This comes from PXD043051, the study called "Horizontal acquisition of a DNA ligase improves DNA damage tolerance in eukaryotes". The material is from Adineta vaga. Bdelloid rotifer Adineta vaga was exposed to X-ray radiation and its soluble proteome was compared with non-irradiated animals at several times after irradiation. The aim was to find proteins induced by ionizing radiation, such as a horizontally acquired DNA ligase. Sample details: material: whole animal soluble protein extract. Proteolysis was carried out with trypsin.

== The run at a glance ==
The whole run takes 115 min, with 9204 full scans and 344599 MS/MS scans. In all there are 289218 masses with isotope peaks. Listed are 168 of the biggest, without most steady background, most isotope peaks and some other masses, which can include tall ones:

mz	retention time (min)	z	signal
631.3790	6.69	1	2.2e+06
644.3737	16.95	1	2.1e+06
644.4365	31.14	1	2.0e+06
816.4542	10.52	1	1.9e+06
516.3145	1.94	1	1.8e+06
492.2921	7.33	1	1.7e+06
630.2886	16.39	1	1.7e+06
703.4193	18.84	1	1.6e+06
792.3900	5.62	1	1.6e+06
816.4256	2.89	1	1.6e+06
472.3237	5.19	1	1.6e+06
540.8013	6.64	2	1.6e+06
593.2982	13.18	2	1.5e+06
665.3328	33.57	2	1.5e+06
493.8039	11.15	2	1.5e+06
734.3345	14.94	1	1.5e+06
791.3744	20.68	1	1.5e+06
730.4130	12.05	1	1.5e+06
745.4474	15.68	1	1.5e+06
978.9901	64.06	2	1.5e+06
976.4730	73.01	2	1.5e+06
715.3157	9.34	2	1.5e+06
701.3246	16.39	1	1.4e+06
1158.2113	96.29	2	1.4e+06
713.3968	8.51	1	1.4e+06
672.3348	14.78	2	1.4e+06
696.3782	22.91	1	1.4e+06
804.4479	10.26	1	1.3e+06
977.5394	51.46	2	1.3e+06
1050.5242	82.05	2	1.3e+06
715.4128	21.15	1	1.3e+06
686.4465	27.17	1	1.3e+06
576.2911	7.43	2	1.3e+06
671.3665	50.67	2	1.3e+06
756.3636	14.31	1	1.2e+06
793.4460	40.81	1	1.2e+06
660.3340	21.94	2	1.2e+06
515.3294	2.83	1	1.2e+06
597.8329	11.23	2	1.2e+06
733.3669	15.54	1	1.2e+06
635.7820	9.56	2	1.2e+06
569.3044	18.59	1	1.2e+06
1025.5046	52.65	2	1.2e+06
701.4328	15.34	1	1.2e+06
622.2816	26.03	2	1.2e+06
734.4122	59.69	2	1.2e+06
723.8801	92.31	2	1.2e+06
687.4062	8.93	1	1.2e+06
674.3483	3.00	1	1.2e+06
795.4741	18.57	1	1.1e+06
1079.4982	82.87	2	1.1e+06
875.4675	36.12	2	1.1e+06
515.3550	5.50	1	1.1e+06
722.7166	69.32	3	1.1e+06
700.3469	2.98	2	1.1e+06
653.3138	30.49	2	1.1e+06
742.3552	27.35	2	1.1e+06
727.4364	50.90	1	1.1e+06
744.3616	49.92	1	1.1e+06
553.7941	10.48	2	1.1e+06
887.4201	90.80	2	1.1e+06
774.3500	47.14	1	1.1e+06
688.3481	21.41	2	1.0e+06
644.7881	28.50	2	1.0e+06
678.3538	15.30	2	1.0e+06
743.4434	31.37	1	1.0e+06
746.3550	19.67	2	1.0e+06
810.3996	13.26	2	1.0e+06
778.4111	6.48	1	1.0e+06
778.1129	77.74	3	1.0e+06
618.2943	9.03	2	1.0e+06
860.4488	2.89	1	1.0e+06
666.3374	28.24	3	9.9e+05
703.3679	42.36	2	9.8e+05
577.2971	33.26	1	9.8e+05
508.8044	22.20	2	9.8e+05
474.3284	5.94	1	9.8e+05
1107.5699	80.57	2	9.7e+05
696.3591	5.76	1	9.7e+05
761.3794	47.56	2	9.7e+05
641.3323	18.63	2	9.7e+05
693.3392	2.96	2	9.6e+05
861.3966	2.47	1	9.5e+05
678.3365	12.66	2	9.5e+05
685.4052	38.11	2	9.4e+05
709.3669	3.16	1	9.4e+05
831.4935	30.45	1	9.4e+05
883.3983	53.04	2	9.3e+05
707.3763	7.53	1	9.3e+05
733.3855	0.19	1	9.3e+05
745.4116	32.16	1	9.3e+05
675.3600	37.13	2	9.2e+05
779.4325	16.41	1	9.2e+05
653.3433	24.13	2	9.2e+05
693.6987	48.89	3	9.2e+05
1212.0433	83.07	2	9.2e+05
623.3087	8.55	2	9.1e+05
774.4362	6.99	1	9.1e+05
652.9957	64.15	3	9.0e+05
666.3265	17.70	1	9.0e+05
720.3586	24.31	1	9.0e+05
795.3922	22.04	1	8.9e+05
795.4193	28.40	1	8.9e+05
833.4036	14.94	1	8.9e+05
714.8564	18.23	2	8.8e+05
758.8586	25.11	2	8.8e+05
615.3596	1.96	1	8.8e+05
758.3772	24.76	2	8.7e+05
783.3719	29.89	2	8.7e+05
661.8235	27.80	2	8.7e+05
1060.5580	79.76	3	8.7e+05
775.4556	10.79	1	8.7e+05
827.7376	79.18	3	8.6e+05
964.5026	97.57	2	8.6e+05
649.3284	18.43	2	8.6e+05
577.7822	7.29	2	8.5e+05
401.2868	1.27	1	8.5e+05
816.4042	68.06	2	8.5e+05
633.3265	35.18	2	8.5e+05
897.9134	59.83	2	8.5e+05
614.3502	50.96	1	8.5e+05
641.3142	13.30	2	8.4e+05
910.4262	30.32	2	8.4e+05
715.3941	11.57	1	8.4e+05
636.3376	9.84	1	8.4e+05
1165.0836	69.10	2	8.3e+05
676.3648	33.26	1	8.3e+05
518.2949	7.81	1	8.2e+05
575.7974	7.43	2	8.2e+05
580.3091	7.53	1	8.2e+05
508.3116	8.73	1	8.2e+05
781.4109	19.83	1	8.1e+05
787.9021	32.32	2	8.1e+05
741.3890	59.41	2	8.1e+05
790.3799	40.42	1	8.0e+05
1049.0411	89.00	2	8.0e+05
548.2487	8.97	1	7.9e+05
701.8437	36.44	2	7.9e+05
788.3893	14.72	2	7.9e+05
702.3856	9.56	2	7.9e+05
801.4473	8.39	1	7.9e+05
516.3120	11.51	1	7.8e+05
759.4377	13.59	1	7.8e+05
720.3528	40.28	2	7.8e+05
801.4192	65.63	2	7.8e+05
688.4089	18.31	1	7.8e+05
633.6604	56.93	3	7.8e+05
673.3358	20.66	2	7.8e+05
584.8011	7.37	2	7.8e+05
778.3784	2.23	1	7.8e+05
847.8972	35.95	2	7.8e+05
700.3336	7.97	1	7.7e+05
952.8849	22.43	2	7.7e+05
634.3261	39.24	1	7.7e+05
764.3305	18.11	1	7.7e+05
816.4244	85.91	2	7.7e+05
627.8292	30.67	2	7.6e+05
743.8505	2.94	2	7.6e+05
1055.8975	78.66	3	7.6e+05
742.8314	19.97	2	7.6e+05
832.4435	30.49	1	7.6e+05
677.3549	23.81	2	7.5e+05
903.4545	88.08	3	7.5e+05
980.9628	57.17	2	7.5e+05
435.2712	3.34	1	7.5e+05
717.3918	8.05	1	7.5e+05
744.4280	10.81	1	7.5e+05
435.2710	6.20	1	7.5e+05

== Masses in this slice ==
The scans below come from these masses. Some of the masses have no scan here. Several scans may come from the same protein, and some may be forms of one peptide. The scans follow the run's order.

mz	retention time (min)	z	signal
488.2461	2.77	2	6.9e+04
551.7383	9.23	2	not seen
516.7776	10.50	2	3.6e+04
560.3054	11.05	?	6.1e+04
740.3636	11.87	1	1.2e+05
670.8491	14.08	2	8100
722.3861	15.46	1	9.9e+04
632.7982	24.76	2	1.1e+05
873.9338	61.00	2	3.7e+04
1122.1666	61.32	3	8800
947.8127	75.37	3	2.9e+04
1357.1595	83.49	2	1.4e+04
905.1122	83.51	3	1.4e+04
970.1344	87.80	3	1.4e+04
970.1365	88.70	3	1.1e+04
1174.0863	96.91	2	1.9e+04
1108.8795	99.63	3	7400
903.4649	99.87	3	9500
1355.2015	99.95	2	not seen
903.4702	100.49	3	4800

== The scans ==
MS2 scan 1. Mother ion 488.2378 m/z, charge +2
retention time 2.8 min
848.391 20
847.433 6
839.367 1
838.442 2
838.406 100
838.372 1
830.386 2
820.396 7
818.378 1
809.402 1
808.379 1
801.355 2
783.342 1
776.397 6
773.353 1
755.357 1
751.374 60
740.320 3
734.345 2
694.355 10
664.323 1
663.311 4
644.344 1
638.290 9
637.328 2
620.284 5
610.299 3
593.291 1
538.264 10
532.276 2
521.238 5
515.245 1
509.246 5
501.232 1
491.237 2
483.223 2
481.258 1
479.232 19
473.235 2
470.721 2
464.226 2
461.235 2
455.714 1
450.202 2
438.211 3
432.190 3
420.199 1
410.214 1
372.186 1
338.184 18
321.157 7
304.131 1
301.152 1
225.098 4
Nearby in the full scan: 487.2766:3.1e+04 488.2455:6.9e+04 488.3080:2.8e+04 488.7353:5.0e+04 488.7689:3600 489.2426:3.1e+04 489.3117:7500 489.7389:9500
Peptide call: HSGGVAEYR
Confidence: near certain, 99%
Peak annotations: 338.18 -> y2; 538.26 -> y4; 637.33 -> y5; 694.36 -> y6; 751.37 -> y7; 838.41 -> y8; 225.10 -> b2; 438.21 -> b5; 509.25 -> b6; 638.29 -> b7; 801.36 -> b8; 321.16 -> y2-NH3; 450.20 -> y3-NH3; 521.24 -> y4-NH3; 734.35 -> y7-NH3; 820.40 -> y8-H2O; 420.20 -> b5-H2O; 491.24 -> b6-H2O; 620.28 -> b7-H2O; 783.34 -> b8-H2O; 410.21 -> a5; 610.30 -> a7; 479.23 -> precursor-H2O^2; 301.15 -> int(SGGV)

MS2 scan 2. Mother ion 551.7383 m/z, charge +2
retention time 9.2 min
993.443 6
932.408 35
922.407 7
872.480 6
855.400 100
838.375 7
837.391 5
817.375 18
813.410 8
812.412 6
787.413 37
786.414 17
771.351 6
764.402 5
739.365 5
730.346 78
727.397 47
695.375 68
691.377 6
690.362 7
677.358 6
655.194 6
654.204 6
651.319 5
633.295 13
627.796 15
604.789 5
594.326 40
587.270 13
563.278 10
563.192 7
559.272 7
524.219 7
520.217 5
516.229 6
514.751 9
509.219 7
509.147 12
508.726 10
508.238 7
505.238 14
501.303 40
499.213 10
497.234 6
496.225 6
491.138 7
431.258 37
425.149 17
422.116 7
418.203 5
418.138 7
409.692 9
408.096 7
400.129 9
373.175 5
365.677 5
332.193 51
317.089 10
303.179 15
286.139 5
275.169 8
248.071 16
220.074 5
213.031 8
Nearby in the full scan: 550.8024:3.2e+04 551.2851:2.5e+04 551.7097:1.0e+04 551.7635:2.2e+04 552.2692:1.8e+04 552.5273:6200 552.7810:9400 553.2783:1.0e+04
Peptide call: SC[Carbamidomethyl]C[Carbamidomethyl]TYVGAGK
Confidence: near certain, 99%
Peak annotations: 275.17 -> y3; 332.19 -> y4; 431.26 -> y5; 594.33 -> y6; 695.38 -> y7; 855.40 -> y8; 248.07 -> b2; 408.10 -> b3; 509.15 -> b4; 677.36 -> y7-H2O; 837.39 -> y8-H2O; 838.38 -> y8-NH3; 499.21 -> y9-H2O^2; 491.14 -> b4-H2O; 654.20 -> b5-H2O; 220.07 -> a2; 422.12 -> int(C[Carbamidomethyl]C[Carbamidomethyl]T); 425.15 -> int(C[Carbamidomethyl]TY); 524.22 -> int(C[Carbamidomethyl]TYV)

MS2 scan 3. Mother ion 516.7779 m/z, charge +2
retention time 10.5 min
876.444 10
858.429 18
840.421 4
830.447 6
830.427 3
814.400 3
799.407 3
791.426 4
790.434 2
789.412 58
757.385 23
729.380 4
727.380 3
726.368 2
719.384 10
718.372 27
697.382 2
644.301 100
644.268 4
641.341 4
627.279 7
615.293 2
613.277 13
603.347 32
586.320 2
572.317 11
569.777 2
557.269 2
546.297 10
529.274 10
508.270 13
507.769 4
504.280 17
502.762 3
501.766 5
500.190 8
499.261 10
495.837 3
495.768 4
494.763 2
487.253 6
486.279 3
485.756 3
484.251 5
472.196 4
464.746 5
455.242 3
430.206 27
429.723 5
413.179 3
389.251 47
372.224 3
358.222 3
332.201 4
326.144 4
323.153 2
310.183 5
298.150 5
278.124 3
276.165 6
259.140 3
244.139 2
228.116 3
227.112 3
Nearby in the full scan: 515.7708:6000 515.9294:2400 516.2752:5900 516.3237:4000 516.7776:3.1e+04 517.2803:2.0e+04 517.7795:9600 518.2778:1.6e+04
Peptide call: SRADVDLTR
Confidence: near certain, 99%
Peak annotations: 276.17 -> y2; 389.25 -> y3; 504.28 -> y4; 603.35 -> y5; 718.37 -> y6; 789.41 -> y7; 244.14 -> b2; 430.21 -> b4; 529.27 -> b5; 644.30 -> b6; 757.39 -> b7; 858.43 -> b8; 429.72 -> b8^2; 259.14 -> y2-NH3; 372.22 -> y3-NH3; 487.25 -> y4-NH3; 586.32 -> y5-NH3; 464.75 -> y8-NH3^2; 227.11 -> b2-NH3; 298.15 -> b3-NH3; 413.18 -> b4-NH3; 627.28 -> b6-NH3; 840.42 -> b8-H2O; 507.77 -> precursor-H2O^2

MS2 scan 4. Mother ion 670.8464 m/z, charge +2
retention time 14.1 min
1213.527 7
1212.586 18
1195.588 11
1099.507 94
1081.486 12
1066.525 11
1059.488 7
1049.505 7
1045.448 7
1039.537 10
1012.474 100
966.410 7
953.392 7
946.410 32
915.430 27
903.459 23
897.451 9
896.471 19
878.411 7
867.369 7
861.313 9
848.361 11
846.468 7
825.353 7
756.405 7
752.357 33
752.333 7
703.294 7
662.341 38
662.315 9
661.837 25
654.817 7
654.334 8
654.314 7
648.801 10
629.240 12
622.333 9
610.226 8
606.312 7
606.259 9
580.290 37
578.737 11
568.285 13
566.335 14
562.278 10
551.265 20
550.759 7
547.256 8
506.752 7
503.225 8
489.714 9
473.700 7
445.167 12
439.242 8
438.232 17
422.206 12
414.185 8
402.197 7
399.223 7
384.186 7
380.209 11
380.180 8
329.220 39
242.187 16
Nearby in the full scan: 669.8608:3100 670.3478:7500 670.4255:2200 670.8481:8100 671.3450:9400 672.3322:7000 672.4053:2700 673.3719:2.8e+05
Peptide call: KLSPYGQEYQK
Confidence: near certain, 99%
Peak annotations: 438.23 -> y3; 752.36 -> y6; 915.43 -> y7; 1012.47 -> y8; 1099.51 -> y9; 1212.59 -> y10; 242.19 -> b2; 329.22 -> b3; 903.46 -> b8; 1066.53 -> b9; 1081.49 -> y9-H2O; 756.41 -> b7-H2O; 1049.51 -> b9-NH3; 661.84 -> precursor-H2O^2; 662.34 -> precursor-NH3^2

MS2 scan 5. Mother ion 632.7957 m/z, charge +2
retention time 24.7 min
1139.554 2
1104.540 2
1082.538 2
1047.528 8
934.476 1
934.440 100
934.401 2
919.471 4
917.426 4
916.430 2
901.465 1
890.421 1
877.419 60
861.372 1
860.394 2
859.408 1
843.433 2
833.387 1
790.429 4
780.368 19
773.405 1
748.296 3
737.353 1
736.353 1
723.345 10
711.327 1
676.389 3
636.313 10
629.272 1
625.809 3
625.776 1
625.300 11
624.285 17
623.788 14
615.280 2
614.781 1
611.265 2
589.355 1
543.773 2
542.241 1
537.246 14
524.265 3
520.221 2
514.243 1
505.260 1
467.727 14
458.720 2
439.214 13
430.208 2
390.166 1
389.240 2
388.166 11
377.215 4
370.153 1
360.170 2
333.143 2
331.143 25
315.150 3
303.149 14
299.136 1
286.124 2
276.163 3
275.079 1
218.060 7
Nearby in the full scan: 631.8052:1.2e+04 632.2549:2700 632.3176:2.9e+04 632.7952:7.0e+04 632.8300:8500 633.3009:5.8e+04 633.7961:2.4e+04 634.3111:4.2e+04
Peptide call: C[Carbamidomethyl]GIGPGSVC[Carbamidomethyl]TTR
Confidence: near certain, 99%
Peak annotations: 276.16 -> y2; 377.22 -> y3; 537.25 -> y4; 636.31 -> y5; 723.35 -> y6; 780.37 -> y7; 877.42 -> y8; 439.21 -> y8^2; 934.44 -> y9; 467.73 -> y9^2; 1047.53 -> y10; 524.27 -> y10^2; 1104.54 -> y11; 218.06 -> b2; 331.14 -> b3; 388.17 -> b4; 542.24 -> b6; 629.27 -> b7; 520.22 -> y4-NH3; 859.41 -> y8-H2O; 860.39 -> y8-NH3; 430.21 -> y8-H2O^2; 916.43 -> y9-H2O; 917.43 -> y9-NH3; 458.72 -> y9-H2O^2; 543.77 -> y11-H2O^2; 370.15 -> b4-H2O; 611.27 -> b7-H2O; 303.15 -> a3; 360.17 -> a4; 514.24 -> a6; 623.79 -> precursor-H2O^2; 624.29 -> precursor-NH3^2; 299.14 -> int(GPGS)

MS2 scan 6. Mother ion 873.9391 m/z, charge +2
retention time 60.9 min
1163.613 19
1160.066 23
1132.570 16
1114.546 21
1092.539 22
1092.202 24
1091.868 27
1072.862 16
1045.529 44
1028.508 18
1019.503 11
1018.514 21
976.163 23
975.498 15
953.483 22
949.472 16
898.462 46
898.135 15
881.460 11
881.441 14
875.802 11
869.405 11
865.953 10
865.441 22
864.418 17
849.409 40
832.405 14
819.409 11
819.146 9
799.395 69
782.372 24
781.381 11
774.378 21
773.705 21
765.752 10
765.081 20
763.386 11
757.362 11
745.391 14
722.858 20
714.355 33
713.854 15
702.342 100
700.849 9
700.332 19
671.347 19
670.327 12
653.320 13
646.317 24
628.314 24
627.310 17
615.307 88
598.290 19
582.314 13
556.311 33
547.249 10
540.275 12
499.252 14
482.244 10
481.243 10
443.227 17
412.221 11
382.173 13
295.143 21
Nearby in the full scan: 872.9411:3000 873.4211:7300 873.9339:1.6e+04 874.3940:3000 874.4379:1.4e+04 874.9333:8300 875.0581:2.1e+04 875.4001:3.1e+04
Peptide call: VSQQLNEVFSPNTVQG
Confidence: very likely, 90%
Peak annotations: 615.31 -> y6; 702.34 -> y7; 849.41 -> y8; 443.23 -> b4; 556.31 -> b5; 799.40 -> b7; 898.46 -> b8; 1045.53 -> b9; 1132.57 -> b10; 598.29 -> y6-NH3; 653.32 -> b6-NH3; 781.38 -> b7-H2O; 782.37 -> b7-NH3; 881.44 -> b8-NH3; 1028.51 -> b9-NH3; 1114.55 -> b10-H2O; 412.22 -> int(PNTV); 540.28 -> int(PNTVQ)

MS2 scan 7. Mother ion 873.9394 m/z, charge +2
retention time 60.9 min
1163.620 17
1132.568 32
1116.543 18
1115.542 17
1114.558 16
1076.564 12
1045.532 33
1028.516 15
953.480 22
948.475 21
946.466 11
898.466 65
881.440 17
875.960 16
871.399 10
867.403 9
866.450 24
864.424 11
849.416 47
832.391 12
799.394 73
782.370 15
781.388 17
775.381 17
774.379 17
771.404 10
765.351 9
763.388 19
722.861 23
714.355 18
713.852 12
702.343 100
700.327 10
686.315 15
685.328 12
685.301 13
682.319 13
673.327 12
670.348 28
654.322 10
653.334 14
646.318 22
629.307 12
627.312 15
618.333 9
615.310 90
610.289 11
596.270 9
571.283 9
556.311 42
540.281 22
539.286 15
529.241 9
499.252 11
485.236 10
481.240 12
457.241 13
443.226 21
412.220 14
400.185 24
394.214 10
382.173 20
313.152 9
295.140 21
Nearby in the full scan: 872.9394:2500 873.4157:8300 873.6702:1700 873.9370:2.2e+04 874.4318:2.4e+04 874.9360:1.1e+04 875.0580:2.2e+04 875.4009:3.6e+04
Same precursor as scan 6 and at about the same time. The peaks in common include that scan's b5, b7, b8, b9, b10, y6, y7 and y8.
Peptide call: VSQQLNEVFSPNTVQG
Confidence: very likely, 90%
Peak annotations: 615.31 -> y6; 702.34 -> y7; 849.42 -> y8; 948.48 -> y9; 443.23 -> b4; 556.31 -> b5; 670.35 -> b6; 799.39 -> b7; 898.47 -> b8; 1045.53 -> b9; 1132.57 -> b10; 832.39 -> y8-NH3; 539.29 -> b5-NH3; 653.33 -> b6-NH3; 781.39 -> b7-H2O; 782.37 -> b7-NH3; 881.44 -> b8-NH3; 1028.52 -> b9-NH3; 1114.56 -> b10-H2O; 1115.54 -> b10-NH3; 771.40 -> a7; 295.14 -> int(PNT-H2O); 313.15 -> int(PNT); 400.19 -> int(SPNT); 412.22 -> int(PNTV); 457.24 -> int(SQQL); 485.24 -> int(QLNE); 540.28 -> int(PNTVQ); 1116.54 -> b10-NH3 isotope

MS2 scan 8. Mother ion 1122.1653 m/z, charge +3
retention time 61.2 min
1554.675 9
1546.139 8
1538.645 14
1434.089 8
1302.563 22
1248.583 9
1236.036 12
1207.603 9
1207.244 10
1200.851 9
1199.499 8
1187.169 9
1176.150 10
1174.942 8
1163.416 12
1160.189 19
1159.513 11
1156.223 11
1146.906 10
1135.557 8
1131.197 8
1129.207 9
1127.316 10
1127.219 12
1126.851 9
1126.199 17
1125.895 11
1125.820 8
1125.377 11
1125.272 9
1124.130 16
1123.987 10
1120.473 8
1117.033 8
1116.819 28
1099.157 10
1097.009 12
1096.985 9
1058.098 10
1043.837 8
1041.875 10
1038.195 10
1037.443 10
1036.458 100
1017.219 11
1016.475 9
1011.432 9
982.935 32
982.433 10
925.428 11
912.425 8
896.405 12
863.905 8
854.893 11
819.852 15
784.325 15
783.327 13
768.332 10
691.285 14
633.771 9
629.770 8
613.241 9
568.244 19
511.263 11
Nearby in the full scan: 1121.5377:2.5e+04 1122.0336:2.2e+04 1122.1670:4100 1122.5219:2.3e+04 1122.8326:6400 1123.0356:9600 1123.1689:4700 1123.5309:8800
Peptide call: unassigned

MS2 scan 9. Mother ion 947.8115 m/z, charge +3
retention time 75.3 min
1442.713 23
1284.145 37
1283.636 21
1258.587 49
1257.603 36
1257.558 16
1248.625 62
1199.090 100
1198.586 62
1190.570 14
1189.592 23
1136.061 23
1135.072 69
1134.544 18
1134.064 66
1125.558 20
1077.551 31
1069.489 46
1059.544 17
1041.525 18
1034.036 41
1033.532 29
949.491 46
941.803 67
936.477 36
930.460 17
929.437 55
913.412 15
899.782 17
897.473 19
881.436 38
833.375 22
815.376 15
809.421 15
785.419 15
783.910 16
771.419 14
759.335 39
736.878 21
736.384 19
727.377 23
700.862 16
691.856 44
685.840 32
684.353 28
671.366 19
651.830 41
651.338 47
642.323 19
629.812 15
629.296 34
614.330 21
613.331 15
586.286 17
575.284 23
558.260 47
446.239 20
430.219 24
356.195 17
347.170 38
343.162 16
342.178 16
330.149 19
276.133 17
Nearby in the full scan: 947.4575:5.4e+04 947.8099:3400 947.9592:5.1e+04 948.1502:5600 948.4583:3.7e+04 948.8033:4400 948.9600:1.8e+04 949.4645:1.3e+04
Peptide call: QFAAE[Methyl]NTGILQNVAISTGMTENDFKK
Confidence: long shot, 35%
Peak annotations: 651.34 -> y5; 881.44 -> y7; 1069.49 -> y9; 1257.56 -> y11; 629.30 -> y11^2; 685.84 -> y12^2; 1033.53 -> y19^2; 1283.64 -> y24^2; 276.13 -> b2; 347.17 -> b3; 833.38 -> b8; 1059.54 -> b10; 330.15 -> b3-NH3; 759.34 -> b7-NH3; 815.38 -> b8-H2O; 929.44 -> b9-NH3; 1041.53 -> b10-H2O; 941.80 -> precursor-H2O^3; 342.18 -> int(QNV); 1034.04 -> y19^2 isotope; 1284.15 -> y24^2 isotope

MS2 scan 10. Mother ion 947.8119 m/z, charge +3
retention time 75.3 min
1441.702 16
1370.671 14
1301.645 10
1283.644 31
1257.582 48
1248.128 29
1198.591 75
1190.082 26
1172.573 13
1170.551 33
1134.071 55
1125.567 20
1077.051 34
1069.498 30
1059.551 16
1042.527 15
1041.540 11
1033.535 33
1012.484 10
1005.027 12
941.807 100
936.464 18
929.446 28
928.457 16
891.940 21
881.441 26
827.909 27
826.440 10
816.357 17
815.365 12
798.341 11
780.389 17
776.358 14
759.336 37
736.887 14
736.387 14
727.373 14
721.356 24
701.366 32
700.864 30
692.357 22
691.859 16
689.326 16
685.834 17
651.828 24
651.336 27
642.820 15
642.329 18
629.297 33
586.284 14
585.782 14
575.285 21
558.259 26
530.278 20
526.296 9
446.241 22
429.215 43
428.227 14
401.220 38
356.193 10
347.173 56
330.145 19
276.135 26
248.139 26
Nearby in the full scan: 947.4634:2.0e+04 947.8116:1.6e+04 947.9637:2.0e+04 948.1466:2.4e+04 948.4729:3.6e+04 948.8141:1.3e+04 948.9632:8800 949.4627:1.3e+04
Peptide call: QFAAE[Methyl]NTGILQNVAISTGMTENDFKK
Confidence: very likely, 85%
Peak annotations: 780.39 -> y6; 881.44 -> y7; 1012.48 -> y8; 1069.50 -> y9; 1170.55 -> y10; 585.78 -> y10^2; 1257.58 -> y11; 629.30 -> y11^2; 1370.67 -> y12; 685.83 -> y12^2; 1441.70 -> y13; 721.36 -> y13^2; 827.91 -> y15^2; 891.94 -> y16^2; 1005.03 -> y18^2; 1033.54 -> y19^2; 1248.13 -> y23^2; 1283.64 -> y24^2; 276.14 -> b2; 347.17 -> b3; 776.36 -> b7; 1059.55 -> b10; 1301.65 -> b12; 330.15 -> b3-NH3; 759.34 -> b7-NH3; 815.37 -> b8-H2O; 816.36 -> b8-NH3; 928.46 -> b9-H2O; 929.45 -> b9-NH3; 1041.54 -> b10-H2O; 1042.53 -> b10-NH3; 248.14 -> a2; 941.81 -> precursor-H2O^3; 356.19 -> int(LQN); 586.28 -> y10^2 isotope

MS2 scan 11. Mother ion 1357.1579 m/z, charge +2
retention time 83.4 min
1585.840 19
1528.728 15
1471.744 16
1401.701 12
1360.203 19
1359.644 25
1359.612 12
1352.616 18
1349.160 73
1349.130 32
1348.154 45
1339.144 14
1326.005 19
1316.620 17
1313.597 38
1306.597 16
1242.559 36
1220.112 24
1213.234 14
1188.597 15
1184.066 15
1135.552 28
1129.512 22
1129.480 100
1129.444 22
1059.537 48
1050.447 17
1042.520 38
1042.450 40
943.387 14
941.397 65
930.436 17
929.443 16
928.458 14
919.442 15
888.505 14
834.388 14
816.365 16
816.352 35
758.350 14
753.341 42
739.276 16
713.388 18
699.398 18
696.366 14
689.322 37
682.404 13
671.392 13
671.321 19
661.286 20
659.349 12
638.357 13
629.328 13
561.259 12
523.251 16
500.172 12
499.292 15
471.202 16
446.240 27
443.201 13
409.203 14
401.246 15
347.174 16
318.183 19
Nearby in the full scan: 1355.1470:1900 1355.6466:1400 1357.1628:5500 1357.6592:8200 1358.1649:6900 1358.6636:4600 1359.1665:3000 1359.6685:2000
Peptide call: QFAAE[Methyl]NTGILQNVAISTGMTENDFK
Confidence: long shot, 35%
Peak annotations: 409.20 -> y3; 523.25 -> y4; 753.34 -> y6; 941.40 -> y8; 1042.45 -> y9; 1129.48 -> y10; 1242.56 -> y11; 1313.60 -> y12; 1184.07 -> y22^2; 347.17 -> b3; 561.26 -> b5; 1059.54 -> b10; 1471.74 -> b14; 758.35 -> b7-H2O; 816.35 -> b8-NH3; 928.46 -> b9-H2O; 929.44 -> b9-NH3; 1042.52 -> b10-NH3; 1348.15 -> precursor-H2O^2

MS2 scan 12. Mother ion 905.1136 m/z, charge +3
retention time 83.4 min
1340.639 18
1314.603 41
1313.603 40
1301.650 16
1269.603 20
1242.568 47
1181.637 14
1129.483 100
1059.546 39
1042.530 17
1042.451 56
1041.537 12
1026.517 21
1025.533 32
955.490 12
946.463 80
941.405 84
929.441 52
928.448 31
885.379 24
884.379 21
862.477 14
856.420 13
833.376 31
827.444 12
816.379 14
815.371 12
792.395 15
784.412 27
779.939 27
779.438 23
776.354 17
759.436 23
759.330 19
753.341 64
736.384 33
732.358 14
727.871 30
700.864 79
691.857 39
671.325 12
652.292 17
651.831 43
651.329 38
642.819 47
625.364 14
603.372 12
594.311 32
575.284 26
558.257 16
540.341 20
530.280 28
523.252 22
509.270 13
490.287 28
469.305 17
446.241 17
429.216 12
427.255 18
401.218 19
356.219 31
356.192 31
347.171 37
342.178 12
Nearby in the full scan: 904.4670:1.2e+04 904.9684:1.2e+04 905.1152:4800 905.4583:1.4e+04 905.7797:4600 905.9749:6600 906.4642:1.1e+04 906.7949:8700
Relative to scan 10, this peptide measures about 128.09 Da lighter. Recurring here: scan 10's b3, b7, b10 and b12. Moved by the same mass: scan 10's y6 to 652.29 (y5 here), y7 to 753.34 (y6 here), y8 to 884.38 (y7 here), y9 to 941.41 (y8 here), y10 to 1042.45 (y9 here).
Peptide call: QFAAE[Methyl]NTGILQNVAISTGMTENDFK
Confidence: very likely, 85%
Peak annotations: 523.25 -> y4; 652.29 -> y5; 753.34 -> y6; 884.38 -> y7; 941.41 -> y8; 1042.45 -> y9; 1129.48 -> y10; 1242.57 -> y11; 1313.60 -> y12; 347.17 -> b3; 776.35 -> b7; 833.38 -> b8; 946.46 -> b9; 1059.55 -> b10; 1301.65 -> b12; 759.33 -> b7-NH3; 815.37 -> b8-H2O; 928.45 -> b9-H2O; 929.44 -> b9-NH3; 1041.54 -> b10-H2O; 342.18 -> int(QNV); 356.19 -> int(LQN); 885.38 -> y7 isotope; 1314.60 -> y12 isotope

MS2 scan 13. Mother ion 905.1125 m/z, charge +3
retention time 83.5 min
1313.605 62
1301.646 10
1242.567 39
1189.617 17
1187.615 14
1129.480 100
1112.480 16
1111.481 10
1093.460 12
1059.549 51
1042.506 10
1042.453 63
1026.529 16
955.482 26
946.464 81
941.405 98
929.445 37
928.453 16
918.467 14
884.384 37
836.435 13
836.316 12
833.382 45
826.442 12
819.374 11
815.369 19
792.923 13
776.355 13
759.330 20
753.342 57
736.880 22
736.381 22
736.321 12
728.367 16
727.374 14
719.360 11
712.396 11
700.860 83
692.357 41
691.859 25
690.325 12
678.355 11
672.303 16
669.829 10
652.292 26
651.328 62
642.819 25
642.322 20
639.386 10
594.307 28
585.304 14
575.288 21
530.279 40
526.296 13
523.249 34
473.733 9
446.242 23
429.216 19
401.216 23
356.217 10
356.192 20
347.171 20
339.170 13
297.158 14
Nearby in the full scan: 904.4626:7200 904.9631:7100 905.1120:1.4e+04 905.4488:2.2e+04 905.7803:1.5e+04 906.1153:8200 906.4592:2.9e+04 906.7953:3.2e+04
Same precursor as scan 12 and at about the same time. Recurring here: that scan's y5, y6, y7, y8, y9, y10, y11 and y12.
Peptide call: QFAAE[Methyl]NTGILQNVAISTGMTENDFK
Confidence: very likely, 85%
Peak annotations: 523.25 -> y4; 652.29 -> y5; 753.34 -> y6; 884.38 -> y7; 941.41 -> y8; 1042.45 -> y9; 1129.48 -> y10; 1242.57 -> y11; 1313.61 -> y12; 347.17 -> b3; 776.36 -> b7; 833.38 -> b8; 946.46 -> b9; 1059.55 -> b10; 1187.62 -> b11; 1301.65 -> b12; 736.32 -> y6-NH3; 1111.48 -> y10-H2O; 819.37 -> y15-NH3^2; 759.33 -> b7-NH3; 815.37 -> b8-H2O; 928.45 -> b9-H2O; 929.45 -> b9-NH3; 918.47 -> a9; 356.19 -> int(LQN)

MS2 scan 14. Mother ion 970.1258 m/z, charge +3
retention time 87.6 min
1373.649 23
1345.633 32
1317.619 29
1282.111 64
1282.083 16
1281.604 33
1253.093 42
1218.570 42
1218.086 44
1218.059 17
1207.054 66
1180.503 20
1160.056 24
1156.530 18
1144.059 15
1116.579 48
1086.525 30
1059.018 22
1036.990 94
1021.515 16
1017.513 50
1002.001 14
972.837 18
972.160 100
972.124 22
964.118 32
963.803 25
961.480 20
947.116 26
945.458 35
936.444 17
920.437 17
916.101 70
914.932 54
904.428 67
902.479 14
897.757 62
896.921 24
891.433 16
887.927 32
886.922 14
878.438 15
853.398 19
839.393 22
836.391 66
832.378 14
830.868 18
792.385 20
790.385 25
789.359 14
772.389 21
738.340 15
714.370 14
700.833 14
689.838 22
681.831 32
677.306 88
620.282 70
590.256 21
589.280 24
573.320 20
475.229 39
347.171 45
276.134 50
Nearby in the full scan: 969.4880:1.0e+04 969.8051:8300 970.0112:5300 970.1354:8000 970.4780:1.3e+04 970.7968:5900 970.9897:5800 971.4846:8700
Peptide call: AFGAGADFVMLGGMLAGHDESGSGE[Methyl]IIER
Confidence: long shot, 15%
Lower-ranked matches: AFGAGADFVMLGGMLAGHDESGSGEIIE[Methyl]R [long shot, 15%]
Peak annotations (best match): 792.39 -> y15^2; 914.93 -> y18^2; 1036.99 -> y20^2; 1086.53 -> y21^2; 1160.06 -> y22^2; 1253.09 -> y24^2; 1281.60 -> y25^2; 1345.63 -> y27^2; 276.13 -> b3; 347.17 -> b4; 475.23 -> b6; 590.26 -> b7; 836.39 -> b9; 964.12 -> precursor-H2O^3; 1282.11 -> y25^2 isotope

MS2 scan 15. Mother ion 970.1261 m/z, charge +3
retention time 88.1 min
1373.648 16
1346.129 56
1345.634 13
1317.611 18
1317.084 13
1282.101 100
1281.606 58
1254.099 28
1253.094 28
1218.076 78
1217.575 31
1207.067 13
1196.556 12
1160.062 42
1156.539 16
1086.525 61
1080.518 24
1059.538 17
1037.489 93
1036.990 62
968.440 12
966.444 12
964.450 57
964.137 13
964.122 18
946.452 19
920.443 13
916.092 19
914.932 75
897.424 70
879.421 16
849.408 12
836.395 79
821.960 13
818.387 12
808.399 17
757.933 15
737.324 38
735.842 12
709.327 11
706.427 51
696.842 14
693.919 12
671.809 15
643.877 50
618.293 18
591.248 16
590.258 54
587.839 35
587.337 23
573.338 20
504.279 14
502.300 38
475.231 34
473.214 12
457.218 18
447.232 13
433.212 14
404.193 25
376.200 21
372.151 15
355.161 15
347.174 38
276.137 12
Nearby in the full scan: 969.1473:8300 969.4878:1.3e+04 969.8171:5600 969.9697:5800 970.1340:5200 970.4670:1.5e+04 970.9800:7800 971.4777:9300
Peptide call: none found

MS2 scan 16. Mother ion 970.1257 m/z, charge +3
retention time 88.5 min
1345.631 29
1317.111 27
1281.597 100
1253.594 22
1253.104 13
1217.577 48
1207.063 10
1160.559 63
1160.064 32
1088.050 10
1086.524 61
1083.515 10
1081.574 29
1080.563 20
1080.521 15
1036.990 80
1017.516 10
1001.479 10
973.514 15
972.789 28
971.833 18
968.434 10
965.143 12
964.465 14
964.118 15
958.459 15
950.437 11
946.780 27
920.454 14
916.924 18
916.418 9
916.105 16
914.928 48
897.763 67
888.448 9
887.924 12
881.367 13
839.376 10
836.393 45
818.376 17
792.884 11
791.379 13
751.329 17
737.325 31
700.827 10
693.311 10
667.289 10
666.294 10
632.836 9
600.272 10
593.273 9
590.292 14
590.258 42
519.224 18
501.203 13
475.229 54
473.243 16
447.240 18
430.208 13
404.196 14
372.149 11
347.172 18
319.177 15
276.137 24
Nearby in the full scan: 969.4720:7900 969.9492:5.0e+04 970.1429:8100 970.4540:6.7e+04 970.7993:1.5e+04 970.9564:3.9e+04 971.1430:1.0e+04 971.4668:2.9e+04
Peptide call: no confident match

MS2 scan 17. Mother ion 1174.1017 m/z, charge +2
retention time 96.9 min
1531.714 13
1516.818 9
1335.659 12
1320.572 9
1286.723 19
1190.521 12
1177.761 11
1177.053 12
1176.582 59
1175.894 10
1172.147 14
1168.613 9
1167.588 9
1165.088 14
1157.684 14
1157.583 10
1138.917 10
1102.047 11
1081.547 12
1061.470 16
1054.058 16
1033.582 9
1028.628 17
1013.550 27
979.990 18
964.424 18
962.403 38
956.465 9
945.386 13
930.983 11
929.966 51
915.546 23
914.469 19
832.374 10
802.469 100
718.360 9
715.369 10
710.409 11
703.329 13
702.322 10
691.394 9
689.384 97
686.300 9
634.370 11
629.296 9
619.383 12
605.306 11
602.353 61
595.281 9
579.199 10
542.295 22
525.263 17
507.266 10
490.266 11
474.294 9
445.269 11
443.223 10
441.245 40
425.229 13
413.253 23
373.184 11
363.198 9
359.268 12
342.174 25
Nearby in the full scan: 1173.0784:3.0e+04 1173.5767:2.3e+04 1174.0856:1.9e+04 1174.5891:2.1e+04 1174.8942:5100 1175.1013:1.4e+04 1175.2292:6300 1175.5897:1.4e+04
Peptide call: AGNVVTC[Carbamidomethyl]EMVEELILSGADIVK
Confidence: near certain, 99%
Peak annotations: 359.27 -> y3; 474.29 -> y4; 602.35 -> y6; 689.38 -> y7; 802.47 -> y8; 915.55 -> y9; 1028.63 -> y10; 1157.68 -> y11; 1286.72 -> y12; 1516.82 -> y14; 342.17 -> b4; 441.25 -> b5; 542.30 -> b6; 702.32 -> b7; 962.40 -> b9; 1061.47 -> b10; 1190.52 -> b11; 525.26 -> b6-NH3; 945.39 -> b9-NH3; 413.25 -> a5; 1165.09 -> precursor-H2O^2

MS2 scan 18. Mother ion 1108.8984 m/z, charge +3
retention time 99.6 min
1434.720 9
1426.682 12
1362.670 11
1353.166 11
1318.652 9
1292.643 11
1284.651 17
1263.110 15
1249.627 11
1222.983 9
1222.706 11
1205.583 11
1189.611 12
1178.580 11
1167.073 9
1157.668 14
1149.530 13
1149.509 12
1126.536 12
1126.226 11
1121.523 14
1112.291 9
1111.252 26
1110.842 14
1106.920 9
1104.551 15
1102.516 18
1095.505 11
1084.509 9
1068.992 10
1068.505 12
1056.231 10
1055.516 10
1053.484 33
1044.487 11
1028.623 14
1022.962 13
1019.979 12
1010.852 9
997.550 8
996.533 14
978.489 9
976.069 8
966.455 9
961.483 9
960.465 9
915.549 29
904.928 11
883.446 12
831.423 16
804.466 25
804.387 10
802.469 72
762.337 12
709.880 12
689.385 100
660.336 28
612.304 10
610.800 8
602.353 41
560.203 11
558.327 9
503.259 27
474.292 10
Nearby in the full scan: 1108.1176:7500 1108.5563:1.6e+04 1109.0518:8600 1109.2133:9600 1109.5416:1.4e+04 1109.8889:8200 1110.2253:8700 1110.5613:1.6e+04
Compared with scan 17, the neutral mass is about 977.48 Da heavier. Recurring here: scan 17's y4, y6, y7, y8, y9, y10 and y11.
Peptide call: EFPDKTIFAGNVVTC[Carbamidomethyl]EMVEELILSGADIVK
Confidence: very likely, 90%
Peak annotations: 474.29 -> y4; 602.35 -> y6; 689.39 -> y7; 802.47 -> y8; 915.55 -> y9; 1028.62 -> y10; 1157.67 -> y11; 831.42 -> b7; 978.49 -> b8; 610.80 -> b11^2; 660.34 -> b12^2; 709.88 -> b13^2; 904.93 -> b16^2; 1019.98 -> b18^2; 1084.51 -> b19^2; 1205.58 -> b21^2; 1318.65 -> b23^2; 960.47 -> b8-H2O; 961.48 -> b8-NH3; 1353.17 -> b24-H2O^2

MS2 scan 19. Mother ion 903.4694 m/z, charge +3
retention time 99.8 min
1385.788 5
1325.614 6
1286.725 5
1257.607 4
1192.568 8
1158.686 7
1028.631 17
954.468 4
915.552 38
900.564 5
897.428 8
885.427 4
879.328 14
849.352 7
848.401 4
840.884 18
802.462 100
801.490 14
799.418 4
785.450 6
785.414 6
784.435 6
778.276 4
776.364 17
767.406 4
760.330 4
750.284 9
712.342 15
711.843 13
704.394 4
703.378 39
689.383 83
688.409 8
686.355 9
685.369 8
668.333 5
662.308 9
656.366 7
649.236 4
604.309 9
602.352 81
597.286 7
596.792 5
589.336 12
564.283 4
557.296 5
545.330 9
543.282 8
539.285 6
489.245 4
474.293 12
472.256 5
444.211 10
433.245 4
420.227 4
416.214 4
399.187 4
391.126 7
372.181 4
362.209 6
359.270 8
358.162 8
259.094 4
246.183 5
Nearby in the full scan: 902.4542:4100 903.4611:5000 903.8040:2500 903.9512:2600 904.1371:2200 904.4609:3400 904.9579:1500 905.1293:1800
Relative to scan 17, this peptide measures about 361.20 Da heavier. The peaks in common include that scan's y4, y6, y7, y8, y9, y10 and y12. Moved by the same mass: that scan's b4 to 703.38 (b7 here).
Peptide call: TIFAGNVVTC[Carbamidomethyl]EMVEELILSGADIVK
Confidence: near certain, 99%
Peak annotations: 246.18 -> y2; 474.29 -> y4; 545.33 -> y5; 602.35 -> y6; 689.38 -> y7; 802.46 -> y8; 915.55 -> y9; 1028.63 -> y10; 1286.73 -> y12; 1385.79 -> y13; 362.21 -> b3; 433.25 -> b4; 604.31 -> b6; 703.38 -> b7; 1192.57 -> b11; 472.26 -> b5-H2O; 685.37 -> b7-H2O; 686.36 -> b7-NH3; 784.44 -> b8-H2O; 785.41 -> b8-NH3; 259.09 -> int(EE); 358.16 -> int(VEE); 391.13 -> int(TC[Carbamidomethyl]E)

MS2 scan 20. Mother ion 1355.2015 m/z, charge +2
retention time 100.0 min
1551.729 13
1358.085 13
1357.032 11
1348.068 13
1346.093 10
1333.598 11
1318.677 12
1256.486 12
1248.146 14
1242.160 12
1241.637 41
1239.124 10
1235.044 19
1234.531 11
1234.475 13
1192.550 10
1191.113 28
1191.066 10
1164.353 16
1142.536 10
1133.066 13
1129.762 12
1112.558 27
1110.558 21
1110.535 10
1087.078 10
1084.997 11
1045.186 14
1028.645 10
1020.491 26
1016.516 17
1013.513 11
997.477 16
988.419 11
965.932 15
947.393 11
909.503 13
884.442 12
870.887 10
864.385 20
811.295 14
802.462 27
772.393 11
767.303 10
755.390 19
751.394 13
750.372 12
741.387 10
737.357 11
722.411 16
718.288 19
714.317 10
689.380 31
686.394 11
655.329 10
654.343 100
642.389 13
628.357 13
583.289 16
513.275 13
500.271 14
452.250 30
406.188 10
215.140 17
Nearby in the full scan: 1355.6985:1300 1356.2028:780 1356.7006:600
Peptide call: TIFAGNVVTC[Carbamidomethyl]EMVEELILSGADIVK as its M+1 isotope
Confidence: likely, 65%
Peak annotations: 689.38 -> y7; 802.46 -> y8; 1028.65 -> y10; 215.14 -> b2; 1192.55 -> b11; 1551.73 -> b14; 1239.12 -> y23-NH3^2

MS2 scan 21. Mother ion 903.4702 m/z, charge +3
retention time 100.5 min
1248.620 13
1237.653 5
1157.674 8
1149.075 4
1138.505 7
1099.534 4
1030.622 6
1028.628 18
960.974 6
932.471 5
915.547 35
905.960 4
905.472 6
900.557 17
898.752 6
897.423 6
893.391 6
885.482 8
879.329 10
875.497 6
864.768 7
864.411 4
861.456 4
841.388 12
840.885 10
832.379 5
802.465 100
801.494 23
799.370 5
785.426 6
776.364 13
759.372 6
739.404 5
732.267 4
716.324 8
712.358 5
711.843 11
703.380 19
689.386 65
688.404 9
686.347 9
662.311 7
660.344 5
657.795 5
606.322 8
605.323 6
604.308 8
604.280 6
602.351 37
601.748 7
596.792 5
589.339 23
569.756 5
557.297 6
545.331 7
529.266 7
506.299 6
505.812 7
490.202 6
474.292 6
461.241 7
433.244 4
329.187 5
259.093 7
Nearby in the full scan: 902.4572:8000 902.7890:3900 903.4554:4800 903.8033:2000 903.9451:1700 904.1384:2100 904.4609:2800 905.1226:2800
The same precursor as scan 19. The peaks in common include that scan's b7, y4, y5, y6, y7, y8, y9 and y10.
Peptide call: TIFAGNVVTC[Carbamidomethyl]EMVEELILSGADIVK
Confidence: very likely, 90%
Peak annotations: 474.29 -> y4; 545.33 -> y5; 602.35 -> y6; 689.39 -> y7; 802.47 -> y8; 915.55 -> y9; 1028.63 -> y10; 1157.67 -> y11; 433.24 -> b4; 604.31 -> b6; 703.38 -> b7; 505.81 -> y10-H2O^2; 506.30 -> y10-NH3^2; 686.35 -> b7-NH3; 785.43 -> b8-NH3; 885.48 -> b9-H2O; 259.09 -> int(EE)

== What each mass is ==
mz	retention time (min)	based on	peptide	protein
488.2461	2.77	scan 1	HSGGVAEYR	GMP reductase (A0A819P8J0)
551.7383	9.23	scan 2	SC[Carbamidomethyl]C[Carbamidomethyl]TYVGAGK	a variant or close relative of GMP reductase (A0A819P8J0)
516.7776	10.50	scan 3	SRADVDLTR	GMP reductase (A0A819P8J0)
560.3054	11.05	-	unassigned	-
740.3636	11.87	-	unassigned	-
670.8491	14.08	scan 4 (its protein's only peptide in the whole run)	KLSPYGQEYQK	Uncharacterized protein (A0A813T011) (rests on one peptide)
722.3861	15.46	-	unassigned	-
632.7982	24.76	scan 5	C[Carbamidomethyl]GIGPGSVC[Carbamidomethyl]TTR	GMP reductase (A0A819P8J0)
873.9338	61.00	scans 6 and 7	VSQQLNEVFSPNTVQG	GMP reductase (A0A819P8J0)
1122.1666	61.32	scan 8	unassigned	-
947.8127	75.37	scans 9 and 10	QFAAE[Methyl]NTGILQNVAISTGMTENDFKK	GMP reductase (A0A819P8J0)
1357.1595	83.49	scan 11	QFAAE[Methyl]NTGILQNVAISTGMTENDFK (only a guess)	GMP reductase (A0A819P8J0), if the peptide is right
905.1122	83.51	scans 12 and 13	QFAAE[Methyl]NTGILQNVAISTGMTENDFK	GMP reductase (A0A819P8J0)
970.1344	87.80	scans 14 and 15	AFGAGADFVMLGGMLAGHDESGSGE[Methyl]IIER (only a guess)	GMP reductase (A0A819P8J0), if the peptide is right
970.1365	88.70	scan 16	unassigned	-
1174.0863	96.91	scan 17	AGNVVTC[Carbamidomethyl]EMVEELILSGADIVK	GMP reductase (A0A819P8J0)
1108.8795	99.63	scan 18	EFPDKTIFAGNVVTC[Carbamidomethyl]EMVEELILSGADIVK	GMP reductase (A0A819P8J0)
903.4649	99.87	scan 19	TIFAGNVVTC[Carbamidomethyl]EMVEELILSGADIVK	GMP reductase (A0A819P8J0)
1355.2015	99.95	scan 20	TIFAGNVVTC[Carbamidomethyl]EMVEELILSGADIVK as its M+1 isotope (uncertain)	GMP reductase (A0A819P8J0), if the peptide is right
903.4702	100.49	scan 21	TIFAGNVVTC[Carbamidomethyl]EMVEELILSGADIVK	GMP reductase (A0A819P8J0)

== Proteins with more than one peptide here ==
- Scans 1, 2, 3, 5, 6, 7, 10, 12, 13, 17, 18, 19 and 21: 10 peptides of GMP reductase (BJG266_LOCUS6142, A0A819P8J0, Adineta steineri) or of its close relatives. Scans 9, 11, 14 and 20 may belong here too.